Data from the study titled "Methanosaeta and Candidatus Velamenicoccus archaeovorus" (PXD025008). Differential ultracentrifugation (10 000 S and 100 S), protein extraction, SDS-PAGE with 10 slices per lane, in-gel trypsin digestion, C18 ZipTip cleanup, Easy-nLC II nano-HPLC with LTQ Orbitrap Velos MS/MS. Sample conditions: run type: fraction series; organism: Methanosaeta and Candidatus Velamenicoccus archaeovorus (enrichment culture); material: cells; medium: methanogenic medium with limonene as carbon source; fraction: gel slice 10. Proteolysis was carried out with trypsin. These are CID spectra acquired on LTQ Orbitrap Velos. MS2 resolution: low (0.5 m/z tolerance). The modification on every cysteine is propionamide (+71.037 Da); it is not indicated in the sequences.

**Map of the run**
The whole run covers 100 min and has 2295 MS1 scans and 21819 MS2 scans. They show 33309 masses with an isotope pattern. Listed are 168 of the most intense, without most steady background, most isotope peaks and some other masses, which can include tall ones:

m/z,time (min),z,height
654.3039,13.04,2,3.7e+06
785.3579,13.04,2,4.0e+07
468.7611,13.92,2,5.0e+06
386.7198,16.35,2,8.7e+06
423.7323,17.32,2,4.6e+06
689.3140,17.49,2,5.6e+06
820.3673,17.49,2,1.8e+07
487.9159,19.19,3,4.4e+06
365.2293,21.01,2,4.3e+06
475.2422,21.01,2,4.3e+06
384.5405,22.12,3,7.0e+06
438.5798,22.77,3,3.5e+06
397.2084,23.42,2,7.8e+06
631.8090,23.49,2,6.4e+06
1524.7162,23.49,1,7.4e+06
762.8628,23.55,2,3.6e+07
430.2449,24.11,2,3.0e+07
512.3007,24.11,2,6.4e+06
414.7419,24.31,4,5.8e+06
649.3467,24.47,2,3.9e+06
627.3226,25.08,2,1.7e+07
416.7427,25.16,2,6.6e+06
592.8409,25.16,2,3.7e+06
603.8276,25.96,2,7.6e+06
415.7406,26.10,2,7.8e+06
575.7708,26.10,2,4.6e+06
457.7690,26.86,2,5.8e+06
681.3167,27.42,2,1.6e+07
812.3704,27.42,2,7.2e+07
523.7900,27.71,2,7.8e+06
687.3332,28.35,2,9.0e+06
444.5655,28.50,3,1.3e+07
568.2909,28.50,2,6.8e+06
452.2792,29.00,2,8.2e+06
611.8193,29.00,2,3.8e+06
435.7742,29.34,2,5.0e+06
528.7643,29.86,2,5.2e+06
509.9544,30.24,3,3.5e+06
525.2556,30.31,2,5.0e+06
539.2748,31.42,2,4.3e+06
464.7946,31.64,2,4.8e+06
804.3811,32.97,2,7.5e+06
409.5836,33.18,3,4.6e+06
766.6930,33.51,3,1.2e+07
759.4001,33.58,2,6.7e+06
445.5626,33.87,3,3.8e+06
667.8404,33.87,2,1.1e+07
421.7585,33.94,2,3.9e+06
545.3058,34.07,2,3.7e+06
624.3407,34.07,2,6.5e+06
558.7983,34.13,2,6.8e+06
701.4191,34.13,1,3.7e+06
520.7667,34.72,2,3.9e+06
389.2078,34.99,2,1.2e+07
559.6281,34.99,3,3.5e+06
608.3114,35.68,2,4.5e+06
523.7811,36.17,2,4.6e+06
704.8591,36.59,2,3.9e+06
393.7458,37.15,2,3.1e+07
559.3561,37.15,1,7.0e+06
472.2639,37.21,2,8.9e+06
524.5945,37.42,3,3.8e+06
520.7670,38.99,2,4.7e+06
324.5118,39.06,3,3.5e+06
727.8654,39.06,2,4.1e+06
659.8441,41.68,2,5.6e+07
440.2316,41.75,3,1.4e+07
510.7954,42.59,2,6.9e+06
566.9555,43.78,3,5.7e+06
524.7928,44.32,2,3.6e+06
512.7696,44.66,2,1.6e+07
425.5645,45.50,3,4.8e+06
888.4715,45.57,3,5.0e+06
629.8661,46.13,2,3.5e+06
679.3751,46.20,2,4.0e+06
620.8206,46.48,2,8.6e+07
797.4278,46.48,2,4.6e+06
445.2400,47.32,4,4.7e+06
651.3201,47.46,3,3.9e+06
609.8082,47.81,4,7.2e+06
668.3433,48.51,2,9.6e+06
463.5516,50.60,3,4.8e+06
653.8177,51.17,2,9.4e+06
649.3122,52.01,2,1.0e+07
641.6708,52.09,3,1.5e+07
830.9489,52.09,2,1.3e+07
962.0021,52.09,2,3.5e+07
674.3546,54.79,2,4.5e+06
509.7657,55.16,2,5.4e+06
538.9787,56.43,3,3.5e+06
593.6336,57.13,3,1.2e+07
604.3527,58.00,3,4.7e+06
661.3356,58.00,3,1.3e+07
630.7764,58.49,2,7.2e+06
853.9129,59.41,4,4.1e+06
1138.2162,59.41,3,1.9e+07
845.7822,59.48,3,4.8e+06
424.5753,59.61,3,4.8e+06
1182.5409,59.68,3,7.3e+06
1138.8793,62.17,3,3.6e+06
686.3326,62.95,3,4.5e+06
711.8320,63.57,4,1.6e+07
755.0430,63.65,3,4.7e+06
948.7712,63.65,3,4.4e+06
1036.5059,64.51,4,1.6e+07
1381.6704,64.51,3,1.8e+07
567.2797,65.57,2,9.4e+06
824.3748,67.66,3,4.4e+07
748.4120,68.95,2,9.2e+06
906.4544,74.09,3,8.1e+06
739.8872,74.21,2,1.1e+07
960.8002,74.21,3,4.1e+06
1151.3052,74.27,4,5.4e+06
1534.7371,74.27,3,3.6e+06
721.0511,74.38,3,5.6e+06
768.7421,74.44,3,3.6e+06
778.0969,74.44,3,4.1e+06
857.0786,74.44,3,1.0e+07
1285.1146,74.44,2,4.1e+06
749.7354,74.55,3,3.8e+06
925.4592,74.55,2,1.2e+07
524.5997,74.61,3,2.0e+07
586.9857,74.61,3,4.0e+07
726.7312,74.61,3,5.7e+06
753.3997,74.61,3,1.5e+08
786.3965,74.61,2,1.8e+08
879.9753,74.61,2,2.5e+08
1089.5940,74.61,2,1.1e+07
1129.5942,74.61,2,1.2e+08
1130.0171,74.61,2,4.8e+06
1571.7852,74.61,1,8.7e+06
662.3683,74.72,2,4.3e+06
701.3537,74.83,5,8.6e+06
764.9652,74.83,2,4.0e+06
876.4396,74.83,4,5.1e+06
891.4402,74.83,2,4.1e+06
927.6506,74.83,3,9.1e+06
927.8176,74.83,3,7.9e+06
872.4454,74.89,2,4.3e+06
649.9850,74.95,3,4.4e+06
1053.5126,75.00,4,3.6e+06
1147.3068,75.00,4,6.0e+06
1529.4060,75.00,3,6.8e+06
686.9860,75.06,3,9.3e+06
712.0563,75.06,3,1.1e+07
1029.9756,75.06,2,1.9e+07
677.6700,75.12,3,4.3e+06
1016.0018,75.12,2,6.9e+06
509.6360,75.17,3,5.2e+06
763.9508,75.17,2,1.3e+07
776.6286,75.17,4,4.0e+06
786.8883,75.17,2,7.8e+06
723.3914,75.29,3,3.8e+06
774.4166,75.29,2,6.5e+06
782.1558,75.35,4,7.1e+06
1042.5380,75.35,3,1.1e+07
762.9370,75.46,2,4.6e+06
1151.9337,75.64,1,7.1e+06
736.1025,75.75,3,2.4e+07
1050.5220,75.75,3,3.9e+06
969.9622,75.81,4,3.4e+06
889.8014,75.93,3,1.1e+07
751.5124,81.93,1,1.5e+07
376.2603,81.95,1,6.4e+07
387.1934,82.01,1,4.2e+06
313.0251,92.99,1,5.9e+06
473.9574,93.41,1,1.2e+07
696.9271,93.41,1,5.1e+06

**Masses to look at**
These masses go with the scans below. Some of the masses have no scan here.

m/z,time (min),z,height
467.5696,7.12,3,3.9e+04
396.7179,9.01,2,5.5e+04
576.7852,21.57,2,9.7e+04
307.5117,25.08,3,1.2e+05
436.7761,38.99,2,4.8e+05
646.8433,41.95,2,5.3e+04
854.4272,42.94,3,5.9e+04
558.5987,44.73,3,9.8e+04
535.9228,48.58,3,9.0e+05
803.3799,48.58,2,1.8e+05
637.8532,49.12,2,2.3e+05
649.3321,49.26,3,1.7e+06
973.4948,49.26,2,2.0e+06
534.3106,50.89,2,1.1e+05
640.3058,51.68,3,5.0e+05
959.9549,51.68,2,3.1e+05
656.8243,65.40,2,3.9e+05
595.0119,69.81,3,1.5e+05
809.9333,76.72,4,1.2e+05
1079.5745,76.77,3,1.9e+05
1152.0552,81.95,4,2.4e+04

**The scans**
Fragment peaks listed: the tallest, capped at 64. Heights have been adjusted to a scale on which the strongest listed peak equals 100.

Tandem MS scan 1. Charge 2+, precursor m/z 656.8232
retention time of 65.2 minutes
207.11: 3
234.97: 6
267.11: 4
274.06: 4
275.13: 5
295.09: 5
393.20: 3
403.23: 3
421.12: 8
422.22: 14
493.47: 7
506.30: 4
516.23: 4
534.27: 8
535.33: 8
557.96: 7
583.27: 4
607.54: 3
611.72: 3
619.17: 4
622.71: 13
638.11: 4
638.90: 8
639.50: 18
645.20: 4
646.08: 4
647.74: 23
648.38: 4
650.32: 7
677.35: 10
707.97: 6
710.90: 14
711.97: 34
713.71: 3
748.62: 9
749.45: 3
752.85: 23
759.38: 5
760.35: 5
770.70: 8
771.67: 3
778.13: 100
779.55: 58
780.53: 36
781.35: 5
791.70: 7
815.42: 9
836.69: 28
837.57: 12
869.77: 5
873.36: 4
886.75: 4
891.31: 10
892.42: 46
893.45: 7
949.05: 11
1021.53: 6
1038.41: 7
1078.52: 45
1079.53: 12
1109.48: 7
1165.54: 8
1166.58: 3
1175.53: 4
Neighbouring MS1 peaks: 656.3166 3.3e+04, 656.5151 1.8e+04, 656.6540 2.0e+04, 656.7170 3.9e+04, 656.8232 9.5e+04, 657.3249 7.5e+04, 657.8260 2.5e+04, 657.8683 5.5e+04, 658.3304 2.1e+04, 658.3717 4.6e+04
Likeliest peptide: FSGELEDLFAGK
Posterior probability: 99%
Peak identities: 207.11 -> a2, 234.97 -> b2, 274.06 -> b3-H2O, 275.13 -> y3, 393.20 -> a4, 403.23 -> b4-H2O, 421.12 -> b4, 422.22 -> y4, 506.30 -> a5, 516.23 -> b5-H2O, 534.27 -> b5, 535.33 -> y5, 583.27 -> y11++, 645.20 -> b6-H2O, 647.74 -> prec-H2O++, 650.32 -> y6, 760.35 -> b7-H2O, 778.13 -> b7, 779.55 -> y7, 780.53 -> y7 isotope, 873.36 -> b8-H2O, 891.31 -> b8, 892.42 -> y8, 893.45 -> y8 isotope, 1021.53 -> y9, 1038.41 -> b9, 1078.52 -> y10, 1079.53 -> y10 isotope, 1109.48 -> b10, 1165.54 -> y11

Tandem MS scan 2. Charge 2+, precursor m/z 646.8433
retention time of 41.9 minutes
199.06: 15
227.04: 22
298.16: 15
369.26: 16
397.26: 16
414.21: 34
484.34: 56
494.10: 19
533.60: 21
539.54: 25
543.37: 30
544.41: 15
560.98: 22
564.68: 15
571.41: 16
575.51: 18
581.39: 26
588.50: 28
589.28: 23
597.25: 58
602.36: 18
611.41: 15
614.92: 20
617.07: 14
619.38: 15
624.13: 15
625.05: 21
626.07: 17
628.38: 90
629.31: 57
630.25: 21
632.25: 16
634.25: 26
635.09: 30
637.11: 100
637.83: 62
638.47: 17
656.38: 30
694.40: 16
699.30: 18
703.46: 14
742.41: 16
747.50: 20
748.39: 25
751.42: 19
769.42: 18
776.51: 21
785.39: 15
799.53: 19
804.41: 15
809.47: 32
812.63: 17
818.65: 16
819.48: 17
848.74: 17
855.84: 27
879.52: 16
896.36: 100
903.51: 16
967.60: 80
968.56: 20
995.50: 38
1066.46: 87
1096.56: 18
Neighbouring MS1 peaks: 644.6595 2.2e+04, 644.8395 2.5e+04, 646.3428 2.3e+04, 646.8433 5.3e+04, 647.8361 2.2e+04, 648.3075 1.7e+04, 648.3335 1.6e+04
Likeliest peptide: LIAVSDLSEAM[Oxidation]K
Posterior probability: 99%
Peak identities: 199.06 -> a2, 227.04 -> b2, 298.16 -> b3, 369.26 -> a4, 397.26 -> b4, 484.34 -> b5, 494.10 -> y4, 581.39 -> y5 or b6-H2O, 637.83 -> prec-H2O++, 694.40 -> y6, 799.53 -> b8, 809.47 -> y7, 896.36 -> y8, 995.50 -> y9, 1066.46 -> y10

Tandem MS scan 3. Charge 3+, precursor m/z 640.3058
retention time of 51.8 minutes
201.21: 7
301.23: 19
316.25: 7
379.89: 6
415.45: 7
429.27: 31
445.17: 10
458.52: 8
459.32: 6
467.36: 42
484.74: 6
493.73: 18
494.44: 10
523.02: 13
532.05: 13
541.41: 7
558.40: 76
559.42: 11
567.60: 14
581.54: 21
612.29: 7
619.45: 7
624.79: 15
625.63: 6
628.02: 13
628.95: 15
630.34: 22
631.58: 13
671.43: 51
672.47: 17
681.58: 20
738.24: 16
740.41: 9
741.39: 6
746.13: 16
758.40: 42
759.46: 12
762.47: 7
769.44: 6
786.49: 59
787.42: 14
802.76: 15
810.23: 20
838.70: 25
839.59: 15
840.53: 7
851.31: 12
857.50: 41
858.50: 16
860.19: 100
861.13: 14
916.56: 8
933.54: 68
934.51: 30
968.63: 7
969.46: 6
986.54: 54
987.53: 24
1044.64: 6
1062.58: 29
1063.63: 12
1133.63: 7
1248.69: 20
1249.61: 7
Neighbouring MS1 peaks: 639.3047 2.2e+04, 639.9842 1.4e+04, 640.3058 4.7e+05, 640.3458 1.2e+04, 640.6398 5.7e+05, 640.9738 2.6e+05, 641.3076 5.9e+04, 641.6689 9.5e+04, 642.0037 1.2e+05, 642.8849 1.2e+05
Likeliest peptide: SLDEGQQVEFDIEQGPK
Posterior probability: 99%
Peak identities: 201.21 -> b2, 301.23 -> y3, 316.25 -> b3, 429.27 -> y4, 445.17 -> b4, 458.52 -> y8-H2O++, 467.36 -> y8++, 484.74 -> b9-H2O++, 493.73 -> b9++, 523.02 -> y9-H2O++, 532.05 -> y9++, 541.41 -> y5-NH3, 558.40 -> y5, 559.42 -> y5 isotope, 567.60 -> b10++, 581.54 -> y10++, 612.29 -> b6-H2O, 624.79 -> b11++, 630.34 -> b6, 671.43 -> y6, 672.47 -> y6 isotope, 681.58 -> b12++, 738.24 -> y13++, 740.41 -> b7-H2O, 746.13 -> b13++, 758.40 -> b7, 759.46 -> b7 isotope, 769.44 -> y7-NH3, 786.49 -> y7, 787.42 -> y7 isotope, 802.76 -> y14++, 810.23 -> b14++, 838.70 -> b15++, 857.50 -> b8, 858.50 -> b8 isotope, 860.19 -> y15++, 933.54 -> y8, 934.51 -> y8 isotope, 986.54 -> b9, 987.53 -> b9 isotope, 1044.64 -> y9-H2O, 1062.58 -> y9, 1063.63 -> y9 isotope, 1133.63 -> b10, 1248.69 -> b11, 1249.61 -> b11 isotope

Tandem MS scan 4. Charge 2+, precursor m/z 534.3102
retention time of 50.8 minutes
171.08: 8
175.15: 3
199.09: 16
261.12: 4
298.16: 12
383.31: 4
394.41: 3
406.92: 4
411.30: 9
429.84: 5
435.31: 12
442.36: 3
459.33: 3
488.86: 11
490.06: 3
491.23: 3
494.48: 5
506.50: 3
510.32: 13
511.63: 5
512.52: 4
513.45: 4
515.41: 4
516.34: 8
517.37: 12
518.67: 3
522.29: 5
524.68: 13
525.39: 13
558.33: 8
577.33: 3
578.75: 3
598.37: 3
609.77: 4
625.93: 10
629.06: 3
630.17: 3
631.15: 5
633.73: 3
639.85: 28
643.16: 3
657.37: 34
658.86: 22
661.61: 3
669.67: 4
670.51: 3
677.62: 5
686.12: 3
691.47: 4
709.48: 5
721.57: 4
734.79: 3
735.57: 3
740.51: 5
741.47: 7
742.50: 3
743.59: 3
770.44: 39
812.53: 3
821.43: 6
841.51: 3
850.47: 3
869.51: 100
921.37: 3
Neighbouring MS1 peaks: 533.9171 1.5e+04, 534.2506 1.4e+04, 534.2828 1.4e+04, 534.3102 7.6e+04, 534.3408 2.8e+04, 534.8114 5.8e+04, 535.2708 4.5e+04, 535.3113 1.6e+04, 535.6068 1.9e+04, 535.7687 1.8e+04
Likeliest peptide: VVVLFYEAK
Posterior probability: 99%
Peak identities: 171.08 -> a2, 199.09 -> b2, 298.16 -> b3, 383.31 -> a4, 411.30 -> b4, 435.31 -> y7++, 510.32 -> y4, 525.39 -> prec-H2O++, 558.33 -> b5, 657.37 -> y5, 721.57 -> b6, 770.44 -> y6, 850.47 -> b7, 869.51 -> y7

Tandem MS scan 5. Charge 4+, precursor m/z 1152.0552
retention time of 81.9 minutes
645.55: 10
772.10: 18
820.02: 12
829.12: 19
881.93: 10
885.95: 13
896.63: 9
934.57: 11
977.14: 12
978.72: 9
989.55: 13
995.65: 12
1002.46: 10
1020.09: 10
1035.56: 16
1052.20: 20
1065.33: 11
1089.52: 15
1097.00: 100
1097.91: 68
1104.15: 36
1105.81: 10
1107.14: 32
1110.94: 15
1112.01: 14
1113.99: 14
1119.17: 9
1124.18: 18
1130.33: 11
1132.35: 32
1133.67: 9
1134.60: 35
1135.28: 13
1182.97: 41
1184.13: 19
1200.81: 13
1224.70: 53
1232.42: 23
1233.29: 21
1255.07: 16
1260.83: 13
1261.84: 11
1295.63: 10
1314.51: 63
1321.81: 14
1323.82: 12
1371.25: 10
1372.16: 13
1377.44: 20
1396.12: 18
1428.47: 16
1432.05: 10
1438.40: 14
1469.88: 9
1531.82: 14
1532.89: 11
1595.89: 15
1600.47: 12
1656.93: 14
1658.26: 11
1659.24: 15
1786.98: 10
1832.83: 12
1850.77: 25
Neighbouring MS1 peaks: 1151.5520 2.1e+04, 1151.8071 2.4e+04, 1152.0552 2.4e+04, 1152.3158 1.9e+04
Likeliest peptide: not identified

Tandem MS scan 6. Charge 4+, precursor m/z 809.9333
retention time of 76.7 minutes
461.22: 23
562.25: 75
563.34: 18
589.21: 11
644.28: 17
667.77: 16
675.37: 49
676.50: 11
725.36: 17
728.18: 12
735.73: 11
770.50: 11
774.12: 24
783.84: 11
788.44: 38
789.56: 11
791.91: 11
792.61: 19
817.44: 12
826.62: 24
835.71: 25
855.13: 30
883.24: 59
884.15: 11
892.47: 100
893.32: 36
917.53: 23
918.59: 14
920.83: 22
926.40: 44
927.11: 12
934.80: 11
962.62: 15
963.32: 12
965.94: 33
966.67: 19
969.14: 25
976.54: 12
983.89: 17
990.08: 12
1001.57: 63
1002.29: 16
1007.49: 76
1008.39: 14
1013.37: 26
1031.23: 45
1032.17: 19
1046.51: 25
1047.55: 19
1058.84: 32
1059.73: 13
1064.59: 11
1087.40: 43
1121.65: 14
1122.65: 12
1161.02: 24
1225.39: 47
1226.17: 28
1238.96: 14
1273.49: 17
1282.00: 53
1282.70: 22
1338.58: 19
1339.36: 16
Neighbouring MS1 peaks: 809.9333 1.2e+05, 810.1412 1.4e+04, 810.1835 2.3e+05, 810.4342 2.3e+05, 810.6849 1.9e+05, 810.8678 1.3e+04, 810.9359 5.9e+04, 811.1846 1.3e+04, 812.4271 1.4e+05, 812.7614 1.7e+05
Likeliest peptide: AQAFLADTEVKPVVLSLFADGFELLTQDAK
Posterior probability: 99%
Peak identities: 461.22 -> y4, 562.25 -> y5, 563.34 -> y5 isotope, 675.37 -> y6, 676.50 -> y6 isotope, 788.44 -> y7, 789.56 -> y7 isotope, 791.91 -> b15++, 826.62 -> b16-H2O++, 835.71 -> b16++, 883.24 -> b17-H2O++, 892.47 -> b17++, 917.53 -> y8, 918.59 -> y8 isotope, 965.94 -> b18++, 1046.51 -> b10, 1058.84 -> b20++, 1064.59 -> y9, 1087.40 -> b21++, 1121.65 -> y10, 1122.65 -> y10 isotope, 1225.39 -> b23++, 1282.00 -> b24++

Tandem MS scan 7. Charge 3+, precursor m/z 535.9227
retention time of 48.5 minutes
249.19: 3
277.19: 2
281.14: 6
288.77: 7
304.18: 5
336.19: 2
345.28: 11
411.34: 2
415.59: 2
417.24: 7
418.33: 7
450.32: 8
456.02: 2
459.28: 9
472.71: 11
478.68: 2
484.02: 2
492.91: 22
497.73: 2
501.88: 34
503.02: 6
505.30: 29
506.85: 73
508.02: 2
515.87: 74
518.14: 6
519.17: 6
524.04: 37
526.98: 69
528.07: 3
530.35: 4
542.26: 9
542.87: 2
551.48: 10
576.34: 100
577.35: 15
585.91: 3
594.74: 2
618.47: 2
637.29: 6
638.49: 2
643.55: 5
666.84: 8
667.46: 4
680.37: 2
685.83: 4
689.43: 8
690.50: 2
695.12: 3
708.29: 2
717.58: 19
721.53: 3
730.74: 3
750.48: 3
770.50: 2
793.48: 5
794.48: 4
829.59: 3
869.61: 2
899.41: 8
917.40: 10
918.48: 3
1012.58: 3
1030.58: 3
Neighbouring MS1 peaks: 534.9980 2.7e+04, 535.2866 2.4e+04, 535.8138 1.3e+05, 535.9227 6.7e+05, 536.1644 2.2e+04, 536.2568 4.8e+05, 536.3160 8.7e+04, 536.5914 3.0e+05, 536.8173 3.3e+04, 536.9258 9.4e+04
Likeliest peptide: GDTPHFDFIASEAAK
Posterior probability: 99%
Peak identities: 345.28 -> y7++, 418.33 -> y4, 450.32 -> b8-H2O++, 459.28 -> b8++, 505.30 -> y5, 506.85 -> b9-H2O++, 515.87 -> b9++, 542.26 -> b10-H2O++, 551.48 -> b10++, 576.34 -> y6, 577.35 -> y6 isotope, 618.47 -> y11++, 637.29 -> b6-H2O, 638.49 -> b6-H2O isotope, 666.84 -> y12++, 689.43 -> y7, 690.50 -> y7 isotope, 717.58 -> y13++, 899.41 -> b8-H2O, 917.40 -> b8, 918.48 -> b8 isotope, 1030.58 -> b9

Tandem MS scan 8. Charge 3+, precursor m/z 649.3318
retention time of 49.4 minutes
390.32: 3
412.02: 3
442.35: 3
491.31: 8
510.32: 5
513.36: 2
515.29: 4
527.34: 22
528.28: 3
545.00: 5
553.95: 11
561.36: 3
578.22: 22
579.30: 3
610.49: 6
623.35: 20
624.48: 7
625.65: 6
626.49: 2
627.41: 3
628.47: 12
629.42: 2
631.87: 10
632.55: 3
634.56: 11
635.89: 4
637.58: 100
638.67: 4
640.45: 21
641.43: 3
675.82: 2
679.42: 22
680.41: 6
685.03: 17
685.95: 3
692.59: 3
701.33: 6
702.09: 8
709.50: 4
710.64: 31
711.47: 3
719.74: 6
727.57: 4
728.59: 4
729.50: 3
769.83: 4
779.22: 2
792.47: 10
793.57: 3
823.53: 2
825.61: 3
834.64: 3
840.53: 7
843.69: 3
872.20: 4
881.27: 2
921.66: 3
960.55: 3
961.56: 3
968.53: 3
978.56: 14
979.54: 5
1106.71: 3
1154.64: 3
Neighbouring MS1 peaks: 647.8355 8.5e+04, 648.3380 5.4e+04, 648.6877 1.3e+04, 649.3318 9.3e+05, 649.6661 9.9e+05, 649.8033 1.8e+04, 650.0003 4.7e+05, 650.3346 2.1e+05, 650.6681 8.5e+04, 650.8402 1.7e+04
Likeliest peptide: ANQNVLSLQGELTSTENK
Posterior probability: 99%
Peak identities: 390.32 -> y3, 491.31 -> y4, 510.32 -> b5-NH3, 513.36 -> b10++, 527.34 -> b5, 528.28 -> b5 isotope, 553.95 -> y10++, 561.36 -> y5-NH3, 578.22 -> y5 or b11++, 610.49 -> y11++, 623.35 -> b6-NH3, 624.48 -> b6-NH3 isotope, 634.56 -> b12++, 640.45 -> b6, 641.43 -> b6 isotope, 679.42 -> y6, 680.41 -> y6 isotope, 685.03 -> b13++, 710.64 -> y13++, 727.57 -> b7, 792.47 -> y7, 793.57 -> y7 isotope, 823.53 -> b8-NH3, 840.53 -> b8, 921.66 -> y8, 968.53 -> b9, 978.56 -> y9, 979.54 -> y9 isotope, 1106.71 -> y10, 1154.64 -> b11

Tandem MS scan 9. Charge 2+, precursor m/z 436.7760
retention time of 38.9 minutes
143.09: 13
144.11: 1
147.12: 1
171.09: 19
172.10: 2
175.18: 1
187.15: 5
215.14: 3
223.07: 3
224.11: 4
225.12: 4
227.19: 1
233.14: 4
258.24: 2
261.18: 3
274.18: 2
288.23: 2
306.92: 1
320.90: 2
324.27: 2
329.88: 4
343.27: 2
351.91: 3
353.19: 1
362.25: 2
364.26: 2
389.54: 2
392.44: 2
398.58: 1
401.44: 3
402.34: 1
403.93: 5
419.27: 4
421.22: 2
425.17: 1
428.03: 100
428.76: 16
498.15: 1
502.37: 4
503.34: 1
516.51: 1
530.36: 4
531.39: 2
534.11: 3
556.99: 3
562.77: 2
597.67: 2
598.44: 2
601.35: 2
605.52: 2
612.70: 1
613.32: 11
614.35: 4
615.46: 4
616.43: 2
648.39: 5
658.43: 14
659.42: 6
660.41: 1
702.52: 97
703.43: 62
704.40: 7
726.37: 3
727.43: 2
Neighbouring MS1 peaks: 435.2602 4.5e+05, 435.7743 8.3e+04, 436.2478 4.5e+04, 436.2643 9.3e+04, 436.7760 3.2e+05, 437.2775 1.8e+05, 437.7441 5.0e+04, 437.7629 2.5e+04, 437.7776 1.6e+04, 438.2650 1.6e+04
Likeliest peptide: AVSIEIIK
Posterior probability: 80%
Peak identities: 143.09 -> a2, 171.09 -> b2, 258.24 -> b3, 428.03 -> prec-H2O++, 428.76 -> prec-NH3++, 502.37 -> y4, 503.34 -> y4 isotope, 613.32 -> b6, 614.35 -> b6 isotope, 615.46 -> y5, 616.43 -> y5 isotope, 702.52 -> y6, 726.37 -> b7

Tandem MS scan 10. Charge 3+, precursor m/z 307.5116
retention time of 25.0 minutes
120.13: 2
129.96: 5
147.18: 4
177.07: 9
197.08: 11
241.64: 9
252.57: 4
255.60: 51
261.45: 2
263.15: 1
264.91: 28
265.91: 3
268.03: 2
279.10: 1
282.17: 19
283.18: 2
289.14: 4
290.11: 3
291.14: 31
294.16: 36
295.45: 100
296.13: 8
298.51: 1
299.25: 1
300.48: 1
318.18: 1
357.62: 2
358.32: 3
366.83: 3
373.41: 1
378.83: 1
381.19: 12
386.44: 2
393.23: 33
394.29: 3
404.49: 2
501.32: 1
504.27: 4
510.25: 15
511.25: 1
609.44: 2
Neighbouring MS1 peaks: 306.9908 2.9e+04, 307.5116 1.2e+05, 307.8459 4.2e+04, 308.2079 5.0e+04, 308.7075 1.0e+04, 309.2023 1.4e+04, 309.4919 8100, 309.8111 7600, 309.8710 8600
Likeliest peptide: ERIEVFK
Posterior probability: 90%
Peak identities: 120.13 -> Imm-F, 147.18 -> y1, 197.08 -> y3++, 255.60 -> b4-H2O++, 264.91 -> b4++, 294.16 -> y2, 381.19 -> b3-H2O, 393.23 -> y3, 394.29 -> y3 isotope, 504.27 -> y4-H2O, 510.25 -> b4-H2O, 511.25 -> b4-H2O isotope

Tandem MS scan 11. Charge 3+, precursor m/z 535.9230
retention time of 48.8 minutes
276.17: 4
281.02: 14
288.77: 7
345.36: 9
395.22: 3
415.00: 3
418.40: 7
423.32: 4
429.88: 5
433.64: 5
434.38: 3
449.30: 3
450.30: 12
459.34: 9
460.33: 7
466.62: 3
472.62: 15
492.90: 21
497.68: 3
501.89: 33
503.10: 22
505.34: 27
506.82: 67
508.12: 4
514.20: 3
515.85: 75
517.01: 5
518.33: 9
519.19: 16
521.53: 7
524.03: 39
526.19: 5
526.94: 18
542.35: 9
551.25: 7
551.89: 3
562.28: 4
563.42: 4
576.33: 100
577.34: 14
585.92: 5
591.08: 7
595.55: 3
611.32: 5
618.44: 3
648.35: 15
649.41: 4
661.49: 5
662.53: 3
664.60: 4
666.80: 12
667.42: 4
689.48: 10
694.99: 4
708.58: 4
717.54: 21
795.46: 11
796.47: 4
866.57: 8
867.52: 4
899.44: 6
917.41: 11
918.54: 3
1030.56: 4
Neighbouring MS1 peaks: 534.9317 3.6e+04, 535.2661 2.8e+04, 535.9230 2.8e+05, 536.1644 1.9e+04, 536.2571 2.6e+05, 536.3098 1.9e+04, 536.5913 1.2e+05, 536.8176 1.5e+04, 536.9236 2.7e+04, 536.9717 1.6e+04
Same precursor as scan 7 and at about the same time. Recurring here: scan 7's y4, y5, y6, y7, y7++, y11++, y12++ and y13++.
Likeliest peptide: GDTPHFDFIASEAAK
Posterior probability: 99%
Peak identities: 345.36 -> y7++, 418.40 -> y4, 450.30 -> b8-H2O++, 459.34 -> b8++, 505.34 -> y5, 506.82 -> b9-H2O++, 508.12 -> b5, 515.85 -> b9++, 542.35 -> b10-H2O++, 551.25 -> b10++, 576.33 -> y6, 577.34 -> y6 isotope, 618.44 -> y11++, 666.80 -> y12++, 689.48 -> y7, 694.99 -> b13++, 717.54 -> y13++, 899.44 -> b8-H2O, 917.41 -> b8, 918.54 -> b8 isotope, 1030.56 -> b9

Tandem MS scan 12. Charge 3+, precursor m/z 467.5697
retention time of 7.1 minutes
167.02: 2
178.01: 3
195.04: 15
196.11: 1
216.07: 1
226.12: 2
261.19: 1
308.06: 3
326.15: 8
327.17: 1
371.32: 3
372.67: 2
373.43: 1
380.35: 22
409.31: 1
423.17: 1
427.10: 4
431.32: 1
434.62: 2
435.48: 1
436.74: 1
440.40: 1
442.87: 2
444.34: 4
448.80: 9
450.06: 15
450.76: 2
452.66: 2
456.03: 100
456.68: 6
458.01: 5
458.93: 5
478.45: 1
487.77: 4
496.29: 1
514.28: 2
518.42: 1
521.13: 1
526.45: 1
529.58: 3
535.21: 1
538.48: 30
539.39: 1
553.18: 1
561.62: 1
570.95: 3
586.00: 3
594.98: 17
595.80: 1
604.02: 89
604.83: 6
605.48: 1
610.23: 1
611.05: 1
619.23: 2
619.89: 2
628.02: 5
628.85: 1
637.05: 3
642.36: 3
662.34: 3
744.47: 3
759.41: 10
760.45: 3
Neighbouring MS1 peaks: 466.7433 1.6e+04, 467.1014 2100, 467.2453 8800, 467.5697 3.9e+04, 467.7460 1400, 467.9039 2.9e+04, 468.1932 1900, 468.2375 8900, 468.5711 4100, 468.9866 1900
Likeliest peptide: GHMTSKPGSSVANK
Posterior probability: 99%
Peak identities: 195.04 -> b2, 308.06 -> b3-H2O, 326.15 -> b3, 380.35 -> y8++, 427.10 -> b4, 444.34 -> y9++, 448.80 -> y13+++, 487.77 -> y10++, 538.48 -> y11++, 570.95 -> b12++, 594.98 -> y12-H2O++, 604.02 -> y12++, 628.02 -> b13++, 642.36 -> b6, 662.34 -> y7, 759.41 -> y8, 760.45 -> y8 isotope

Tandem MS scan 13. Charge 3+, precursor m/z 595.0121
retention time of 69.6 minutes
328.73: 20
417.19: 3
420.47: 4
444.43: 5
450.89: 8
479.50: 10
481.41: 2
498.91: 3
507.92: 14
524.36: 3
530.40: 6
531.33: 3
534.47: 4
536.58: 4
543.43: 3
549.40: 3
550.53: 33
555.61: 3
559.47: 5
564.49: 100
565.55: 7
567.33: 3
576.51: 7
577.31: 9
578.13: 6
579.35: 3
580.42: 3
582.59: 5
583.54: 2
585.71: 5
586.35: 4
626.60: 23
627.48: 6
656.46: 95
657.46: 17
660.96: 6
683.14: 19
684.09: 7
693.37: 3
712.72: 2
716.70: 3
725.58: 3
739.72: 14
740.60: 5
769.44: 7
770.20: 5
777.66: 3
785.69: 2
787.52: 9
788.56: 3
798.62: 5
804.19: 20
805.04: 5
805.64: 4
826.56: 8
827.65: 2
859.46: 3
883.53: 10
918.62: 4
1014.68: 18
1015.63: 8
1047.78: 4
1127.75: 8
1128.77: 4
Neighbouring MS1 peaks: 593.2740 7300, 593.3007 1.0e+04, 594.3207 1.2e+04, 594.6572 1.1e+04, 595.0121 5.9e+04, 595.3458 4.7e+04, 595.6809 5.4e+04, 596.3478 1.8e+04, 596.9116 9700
Likeliest peptide: RGAILFELGGIPEALAR
Posterior probability: 99%
Peak identities: 328.73 -> y6++, 450.89 -> b8++, 479.50 -> b9++, 507.92 -> b10++, 559.47 -> y5, 564.49 -> b11++, 656.46 -> y6, 657.46 -> y6 isotope, 785.69 -> y15++, 787.52 -> b7, 788.56 -> b7 isotope, 826.56 -> y8, 827.65 -> y8 isotope, 883.53 -> y9, 1014.68 -> b10, 1015.63 -> b10 isotope, 1127.75 -> b11, 1128.77 -> b11 isotope

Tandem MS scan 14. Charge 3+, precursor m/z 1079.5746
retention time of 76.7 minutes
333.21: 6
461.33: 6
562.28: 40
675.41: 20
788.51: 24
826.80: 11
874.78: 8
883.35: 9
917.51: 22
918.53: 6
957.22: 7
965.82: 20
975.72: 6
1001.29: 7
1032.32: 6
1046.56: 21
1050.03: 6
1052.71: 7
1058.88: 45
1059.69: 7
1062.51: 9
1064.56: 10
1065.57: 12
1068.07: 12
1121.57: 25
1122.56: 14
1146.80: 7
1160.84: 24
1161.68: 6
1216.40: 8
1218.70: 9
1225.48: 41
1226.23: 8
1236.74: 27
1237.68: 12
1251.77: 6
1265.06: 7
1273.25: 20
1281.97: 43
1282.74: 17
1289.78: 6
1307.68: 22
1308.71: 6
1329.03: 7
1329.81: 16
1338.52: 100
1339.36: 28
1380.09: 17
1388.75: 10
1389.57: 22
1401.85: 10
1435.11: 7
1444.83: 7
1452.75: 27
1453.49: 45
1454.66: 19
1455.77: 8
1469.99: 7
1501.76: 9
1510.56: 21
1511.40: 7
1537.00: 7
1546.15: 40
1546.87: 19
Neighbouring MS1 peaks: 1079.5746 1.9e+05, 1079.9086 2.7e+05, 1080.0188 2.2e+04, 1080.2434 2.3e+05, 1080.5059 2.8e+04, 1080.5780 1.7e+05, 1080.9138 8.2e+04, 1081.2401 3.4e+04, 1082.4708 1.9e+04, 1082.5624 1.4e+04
Same neutral mass as scan 6, at another charge and at about the same time. Recurring here: that scan's b24++, y4, y5, y6, y7, y8, y9 and y10.
Likeliest peptide: AQAFLADTEVKPVVLSLFADGFELLTQDAK
Posterior probability: 99%
Peak identities: 333.21 -> y3, 461.33 -> y4, 562.28 -> y5, 675.41 -> y6, 788.51 -> y7, 917.51 -> y8, 918.53 -> y8 isotope, 965.82 -> b18++, 1001.29 -> b19++, 1032.32 -> y19++, 1046.56 -> b10, 1058.88 -> b20++, 1064.56 -> y9, 1121.57 -> y10, 1122.56 -> y10 isotope, 1160.84 -> b22++, 1216.40 -> b23-H2O++, 1218.70 -> y11-H2O, 1225.48 -> b23++, 1236.74 -> y11, 1237.68 -> y11 isotope, 1251.77 -> y23-H2O++, 1281.97 -> b24++, 1289.78 -> y12-H2O, 1307.68 -> y12, 1308.71 -> y12 isotope, 1338.52 -> b25++, 1388.75 -> b26++, 1452.75 -> b27++ or b14-NH3, 1469.99 -> b14, 1501.76 -> b28-NH3++ or b28-H2O++, 1510.56 -> b28++ or y28-H2O++, 1537.00 -> b29-H2O++, 1546.15 -> b29++

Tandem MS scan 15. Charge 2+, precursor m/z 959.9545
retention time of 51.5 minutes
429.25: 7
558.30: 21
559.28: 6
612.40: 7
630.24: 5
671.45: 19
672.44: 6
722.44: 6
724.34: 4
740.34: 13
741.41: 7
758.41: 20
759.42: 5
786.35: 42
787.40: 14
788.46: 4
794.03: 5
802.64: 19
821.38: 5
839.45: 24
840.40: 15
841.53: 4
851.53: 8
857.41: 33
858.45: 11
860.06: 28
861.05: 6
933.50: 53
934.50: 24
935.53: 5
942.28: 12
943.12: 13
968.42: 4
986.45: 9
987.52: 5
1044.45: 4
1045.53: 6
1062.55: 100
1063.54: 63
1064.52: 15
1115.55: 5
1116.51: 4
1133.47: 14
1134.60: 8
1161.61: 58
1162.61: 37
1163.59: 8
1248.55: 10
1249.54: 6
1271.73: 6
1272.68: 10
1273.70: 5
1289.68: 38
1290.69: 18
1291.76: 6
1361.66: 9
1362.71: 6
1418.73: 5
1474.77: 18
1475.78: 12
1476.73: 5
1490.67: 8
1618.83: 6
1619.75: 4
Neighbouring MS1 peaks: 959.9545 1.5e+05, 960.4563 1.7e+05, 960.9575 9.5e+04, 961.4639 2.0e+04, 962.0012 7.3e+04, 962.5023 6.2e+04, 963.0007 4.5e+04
Same neutral mass as scan 3, in a different charge state and at about the same time. The peaks in common include that scan's y4, y5, y6, y7, y8, y9, y14++ and y15++.
Likeliest peptide: SLDEGQQVEFDIEQGPK
Posterior probability: 99%
Peak identities: 429.25 -> y4, 558.30 -> y5, 559.28 -> y5 isotope, 612.40 -> b6-H2O, 630.24 -> b6, 671.45 -> y6, 672.44 -> y6 isotope, 740.34 -> b7-H2O, 758.41 -> b7, 759.42 -> b7 isotope, 786.35 -> y7, 787.40 -> y7 isotope, 802.64 -> y14++, 839.45 -> b8-H2O, 857.41 -> b8, 858.45 -> b8 isotope, 860.06 -> y15++, 933.50 -> y8, 934.50 -> y8 isotope, 968.42 -> b9-H2O, 986.45 -> b9, 987.52 -> b9 isotope, 1044.45 -> y9-H2O, 1045.53 -> y9-NH3, 1062.55 -> y9, 1063.54 -> y9 isotope, 1115.55 -> b10-H2O, 1133.47 -> b10, 1134.60 -> b10 isotope, 1161.61 -> y10, 1162.61 -> y10 isotope, 1248.55 -> b11, 1249.54 -> b11 isotope, 1271.73 -> y11-H2O, 1272.68 -> y11-NH3, 1273.70 -> y11-NH3 isotope, 1289.68 -> y11, 1290.69 -> y11 isotope, 1361.66 -> b12, 1362.71 -> b12 isotope, 1474.77 -> y13, 1475.78 -> y13 isotope, 1490.67 -> b13, 1618.83 -> b14, 1619.75 -> b14 isotope

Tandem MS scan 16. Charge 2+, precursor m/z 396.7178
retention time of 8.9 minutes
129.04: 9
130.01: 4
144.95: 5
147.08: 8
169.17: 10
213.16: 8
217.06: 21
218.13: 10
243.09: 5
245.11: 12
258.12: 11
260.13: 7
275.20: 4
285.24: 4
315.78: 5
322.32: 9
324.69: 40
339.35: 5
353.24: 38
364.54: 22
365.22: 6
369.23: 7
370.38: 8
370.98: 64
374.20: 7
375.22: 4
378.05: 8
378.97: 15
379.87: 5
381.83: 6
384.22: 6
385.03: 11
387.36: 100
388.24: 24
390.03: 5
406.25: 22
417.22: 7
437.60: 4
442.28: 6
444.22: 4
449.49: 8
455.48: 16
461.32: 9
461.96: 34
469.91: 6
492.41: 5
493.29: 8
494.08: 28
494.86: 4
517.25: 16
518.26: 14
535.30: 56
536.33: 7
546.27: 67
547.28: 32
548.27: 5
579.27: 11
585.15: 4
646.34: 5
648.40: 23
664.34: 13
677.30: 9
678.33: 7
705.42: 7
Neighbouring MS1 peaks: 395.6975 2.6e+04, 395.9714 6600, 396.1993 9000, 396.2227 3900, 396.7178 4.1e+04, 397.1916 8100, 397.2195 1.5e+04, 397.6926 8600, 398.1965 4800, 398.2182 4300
Likeliest peptide: SGLEMKK
Posterior probability: 99%
Peak identities: 147.08 -> y1, 258.12 -> b3, 275.20 -> y2, 324.69 -> y5++, 353.24 -> y6++, 369.23 -> b4-H2O, 406.25 -> y3, 517.25 -> y4-H2O, 535.30 -> y4, 536.33 -> y4 isotope, 646.34 -> b6, 648.40 -> y5, 705.42 -> y6

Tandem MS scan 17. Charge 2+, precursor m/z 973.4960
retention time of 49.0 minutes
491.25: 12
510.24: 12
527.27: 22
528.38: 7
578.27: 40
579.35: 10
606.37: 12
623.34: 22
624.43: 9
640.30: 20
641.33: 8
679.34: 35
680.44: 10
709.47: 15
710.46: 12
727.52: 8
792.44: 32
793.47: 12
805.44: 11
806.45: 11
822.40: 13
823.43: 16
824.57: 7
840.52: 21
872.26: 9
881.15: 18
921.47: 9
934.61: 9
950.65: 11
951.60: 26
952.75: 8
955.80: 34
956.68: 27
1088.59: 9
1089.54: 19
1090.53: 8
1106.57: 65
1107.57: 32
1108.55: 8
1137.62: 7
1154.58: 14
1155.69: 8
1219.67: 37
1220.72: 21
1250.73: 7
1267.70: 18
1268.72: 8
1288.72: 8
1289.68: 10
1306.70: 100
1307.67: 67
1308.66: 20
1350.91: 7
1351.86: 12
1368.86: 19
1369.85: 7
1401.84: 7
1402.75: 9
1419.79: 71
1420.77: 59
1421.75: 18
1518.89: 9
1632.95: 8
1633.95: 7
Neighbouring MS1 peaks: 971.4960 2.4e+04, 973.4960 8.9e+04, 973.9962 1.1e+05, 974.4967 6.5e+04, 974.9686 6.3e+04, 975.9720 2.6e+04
The same neutral mass as scan 8, in a different charge state and at about the same time. Shared peaks include scan 8's b7, b8, b11, y4, y6, y7, y8 and y10.
Likeliest peptide: ANQNVLSLQGELTSTENK
Posterior probability: 99%
Peak identities: 491.25 -> y4, 510.24 -> b5-NH3, 527.27 -> b5, 528.38 -> b5 isotope, 578.27 -> y5, 579.35 -> y5 isotope, 623.34 -> b6-NH3, 624.43 -> b6-NH3 isotope, 640.30 -> b6, 641.33 -> b6 isotope, 679.34 -> y6, 680.44 -> y6 isotope, 709.47 -> b7-H2O, 727.52 -> b7, 792.44 -> y7, 793.47 -> y7 isotope, 822.40 -> b8-H2O, 823.43 -> b8-NH3, 824.57 -> b8-NH3 isotope, 840.52 -> b8, 881.15 -> y16++, 921.47 -> y8, 951.60 -> b9-NH3, 952.75 -> b9-NH3 isotope, 1088.59 -> y10-H2O, 1089.54 -> y10-NH3, 1090.53 -> y10-NH3 isotope, 1106.57 -> y10, 1107.57 -> y10 isotope, 1137.62 -> b11-NH3, 1154.58 -> b11, 1155.69 -> b11 isotope, 1219.67 -> y11, 1220.72 -> y11 isotope, 1250.73 -> b12-NH3, 1267.70 -> b12, 1268.72 -> b12 isotope, 1288.72 -> y12-H2O, 1289.68 -> y12-NH3, 1306.70 -> y12, 1307.67 -> y12 isotope, 1350.91 -> b13-H2O, 1368.86 -> b13, 1369.85 -> b13 isotope, 1401.84 -> y13-H2O, 1402.75 -> y13-NH3, 1419.79 -> y13, 1420.77 -> y13 isotope, 1518.89 -> y14, 1632.95 -> y15, 1633.95 -> y15 isotope

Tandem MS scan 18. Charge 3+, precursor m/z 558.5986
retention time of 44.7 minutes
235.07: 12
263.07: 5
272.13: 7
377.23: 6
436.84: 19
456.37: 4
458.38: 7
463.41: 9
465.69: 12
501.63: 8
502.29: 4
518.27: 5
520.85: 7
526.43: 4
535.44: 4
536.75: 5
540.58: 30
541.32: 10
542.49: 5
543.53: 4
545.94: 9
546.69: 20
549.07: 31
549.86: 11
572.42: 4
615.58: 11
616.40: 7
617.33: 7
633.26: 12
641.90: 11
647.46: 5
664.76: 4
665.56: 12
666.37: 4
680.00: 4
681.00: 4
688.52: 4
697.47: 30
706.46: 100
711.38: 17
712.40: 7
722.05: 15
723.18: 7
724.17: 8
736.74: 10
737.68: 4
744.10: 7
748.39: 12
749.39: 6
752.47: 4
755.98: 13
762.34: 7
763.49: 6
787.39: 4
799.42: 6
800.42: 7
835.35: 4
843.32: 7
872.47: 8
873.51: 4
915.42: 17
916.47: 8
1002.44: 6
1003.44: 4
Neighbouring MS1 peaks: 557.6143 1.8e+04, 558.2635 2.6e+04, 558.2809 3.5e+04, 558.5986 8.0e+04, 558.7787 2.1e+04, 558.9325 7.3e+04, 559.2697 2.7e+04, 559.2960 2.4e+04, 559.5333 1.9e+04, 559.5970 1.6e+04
Likeliest peptide: YVEYHFSTEELTR
Posterior probability: 99%
Peak identities: 235.07 -> a2, 263.07 -> b2, 518.27 -> y4, 641.90 -> y10++, 647.46 -> y5, 697.47 -> y11-H2O++, 706.46 -> y11++, 748.39 -> y6, 749.39 -> y6 isotope, 755.98 -> y12++, 835.35 -> y7

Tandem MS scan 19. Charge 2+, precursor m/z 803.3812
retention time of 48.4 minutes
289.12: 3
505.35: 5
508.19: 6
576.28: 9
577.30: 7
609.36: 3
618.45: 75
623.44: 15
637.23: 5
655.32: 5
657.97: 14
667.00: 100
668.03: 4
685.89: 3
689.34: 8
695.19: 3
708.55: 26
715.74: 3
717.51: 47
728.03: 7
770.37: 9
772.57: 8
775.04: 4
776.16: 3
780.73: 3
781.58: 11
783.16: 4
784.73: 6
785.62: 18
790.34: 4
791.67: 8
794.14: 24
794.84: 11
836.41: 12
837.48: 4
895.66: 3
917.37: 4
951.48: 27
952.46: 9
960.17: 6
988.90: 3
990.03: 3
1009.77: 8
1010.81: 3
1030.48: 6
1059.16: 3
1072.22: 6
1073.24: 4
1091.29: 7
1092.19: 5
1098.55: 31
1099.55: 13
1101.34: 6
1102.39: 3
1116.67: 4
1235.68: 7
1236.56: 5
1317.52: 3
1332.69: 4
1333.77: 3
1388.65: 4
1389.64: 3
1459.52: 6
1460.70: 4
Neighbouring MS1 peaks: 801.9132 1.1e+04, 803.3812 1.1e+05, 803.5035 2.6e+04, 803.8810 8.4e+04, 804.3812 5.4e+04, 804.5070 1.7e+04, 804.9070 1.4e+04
Same neutral mass as scan 11, in a different charge state and at about the same time. Recurring here: that scan's b8, b9, y5, y6, y7, y11++, y12++ and y13++.
Likeliest peptide: GDTPHFDFIASEAAK
Posterior probability: 99%
Peak identities: 289.12 -> y3, 505.35 -> y5, 508.19 -> b5, 576.28 -> y6, 618.45 -> y11++, 637.23 -> b6-H2O, 655.32 -> b6, 657.97 -> y12-H2O++, 667.00 -> y12++, 689.34 -> y7, 708.55 -> y13-H2O++, 717.51 -> y13++, 770.37 -> b7, 775.04 -> y14++, 794.14 -> prec-H2O++, 836.41 -> y8, 837.48 -> y8 isotope, 917.37 -> b8, 951.48 -> y9, 952.46 -> y9 isotope, 1030.48 -> b9, 1098.55 -> y10, 1099.55 -> y10 isotope, 1235.68 -> y11, 1236.56 -> y11 isotope, 1317.52 -> b12, 1332.69 -> y12, 1333.77 -> y12 isotope, 1388.65 -> b13, 1389.64 -> b13 isotope, 1459.52 -> b14, 1460.70 -> b14 isotope

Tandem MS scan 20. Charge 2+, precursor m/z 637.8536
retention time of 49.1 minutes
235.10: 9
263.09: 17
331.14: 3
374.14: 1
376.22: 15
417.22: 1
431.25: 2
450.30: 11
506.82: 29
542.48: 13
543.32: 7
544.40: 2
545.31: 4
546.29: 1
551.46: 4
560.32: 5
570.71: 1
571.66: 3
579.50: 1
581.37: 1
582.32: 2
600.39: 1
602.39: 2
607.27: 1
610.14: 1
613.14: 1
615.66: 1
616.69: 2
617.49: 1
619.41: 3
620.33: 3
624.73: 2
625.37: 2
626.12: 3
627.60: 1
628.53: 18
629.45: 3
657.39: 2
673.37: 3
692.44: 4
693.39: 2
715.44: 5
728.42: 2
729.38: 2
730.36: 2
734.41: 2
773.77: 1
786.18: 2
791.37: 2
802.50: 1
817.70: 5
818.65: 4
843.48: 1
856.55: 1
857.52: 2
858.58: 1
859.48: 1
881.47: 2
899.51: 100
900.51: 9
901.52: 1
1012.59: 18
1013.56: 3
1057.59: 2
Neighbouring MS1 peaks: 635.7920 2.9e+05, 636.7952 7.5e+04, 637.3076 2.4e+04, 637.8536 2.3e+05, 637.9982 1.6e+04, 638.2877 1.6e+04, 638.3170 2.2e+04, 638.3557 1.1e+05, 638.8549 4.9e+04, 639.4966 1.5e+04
Likeliest peptide: VYLPELGEGVAK
Posterior probability: 99%
Peak identities: 235.10 -> a2, 263.09 -> b2, 376.22 -> b3, 450.30 -> y9++, 506.82 -> y10++, 560.32 -> y6, 602.39 -> b5, 628.53 -> prec-H2O++, 673.37 -> y7, 715.44 -> b6, 899.51 -> y9, 900.51 -> y9 isotope, 1012.59 -> y10, 1013.56 -> y10 isotope, 1057.59 -> b10

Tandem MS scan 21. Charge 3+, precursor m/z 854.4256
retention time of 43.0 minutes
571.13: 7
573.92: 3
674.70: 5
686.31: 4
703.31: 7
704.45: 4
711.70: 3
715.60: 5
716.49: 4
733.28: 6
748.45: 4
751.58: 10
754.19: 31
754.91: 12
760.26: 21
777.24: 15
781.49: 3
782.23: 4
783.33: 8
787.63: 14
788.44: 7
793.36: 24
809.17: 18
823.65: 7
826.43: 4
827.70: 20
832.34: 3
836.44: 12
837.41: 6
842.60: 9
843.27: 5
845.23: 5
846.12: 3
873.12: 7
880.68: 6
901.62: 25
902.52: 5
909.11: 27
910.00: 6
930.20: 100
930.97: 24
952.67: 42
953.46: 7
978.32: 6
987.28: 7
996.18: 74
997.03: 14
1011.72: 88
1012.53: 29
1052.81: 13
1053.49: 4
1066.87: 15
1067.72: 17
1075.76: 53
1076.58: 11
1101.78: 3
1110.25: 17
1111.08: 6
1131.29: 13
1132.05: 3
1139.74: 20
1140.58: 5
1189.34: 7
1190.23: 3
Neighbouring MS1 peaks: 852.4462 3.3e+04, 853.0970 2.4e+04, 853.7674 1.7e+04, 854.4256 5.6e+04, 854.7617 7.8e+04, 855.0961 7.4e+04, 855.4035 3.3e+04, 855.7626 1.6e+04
Likeliest peptide: LAVQQYGGQDAGQVTVSLQDGDRR
Posterior probability: 90%
Peak identities: 686.31 -> b6-NH3, 703.31 -> b6, 704.45 -> b6 isotope, 751.58 -> y14++, 760.26 -> b7 or y21+++, 793.36 -> y22+++, 809.17 -> y15++, 873.12 -> y16++, 901.62 -> y17++, 930.20 -> y18++, 1011.72 -> y19++, 1075.76 -> y20++, 1139.74 -> y21++

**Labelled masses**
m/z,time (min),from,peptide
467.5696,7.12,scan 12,GHMTSKPGSSVANK
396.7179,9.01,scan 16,SGLEMKK
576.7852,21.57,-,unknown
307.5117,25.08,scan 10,ERIEVFK
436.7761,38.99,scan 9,AVSIEIIK (uncertain)
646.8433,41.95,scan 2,LIAVSDLSEAM[Oxidation]K
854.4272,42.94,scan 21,LAVQQYGGQDAGQVTVSLQDGDRR
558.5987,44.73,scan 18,YVEYHFSTEELTR
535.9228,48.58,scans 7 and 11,GDTPHFDFIASEAAK
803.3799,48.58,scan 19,GDTPHFDFIASEAAK
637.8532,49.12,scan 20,VYLPELGEGVAK
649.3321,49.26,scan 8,ANQNVLSLQGELTSTENK
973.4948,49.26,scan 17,ANQNVLSLQGELTSTENK
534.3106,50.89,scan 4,VVVLFYEAK
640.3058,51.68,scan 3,SLDEGQQVEFDIEQGPK
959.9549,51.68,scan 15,SLDEGQQVEFDIEQGPK
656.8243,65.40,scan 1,FSGELEDLFAGK
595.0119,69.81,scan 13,RGAILFELGGIPEALAR
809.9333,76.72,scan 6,AQAFLADTEVKPVVLSLFADGFELLTQDAK
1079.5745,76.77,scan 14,AQAFLADTEVKPVVLSLFADGFELLTQDAK
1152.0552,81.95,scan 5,unknown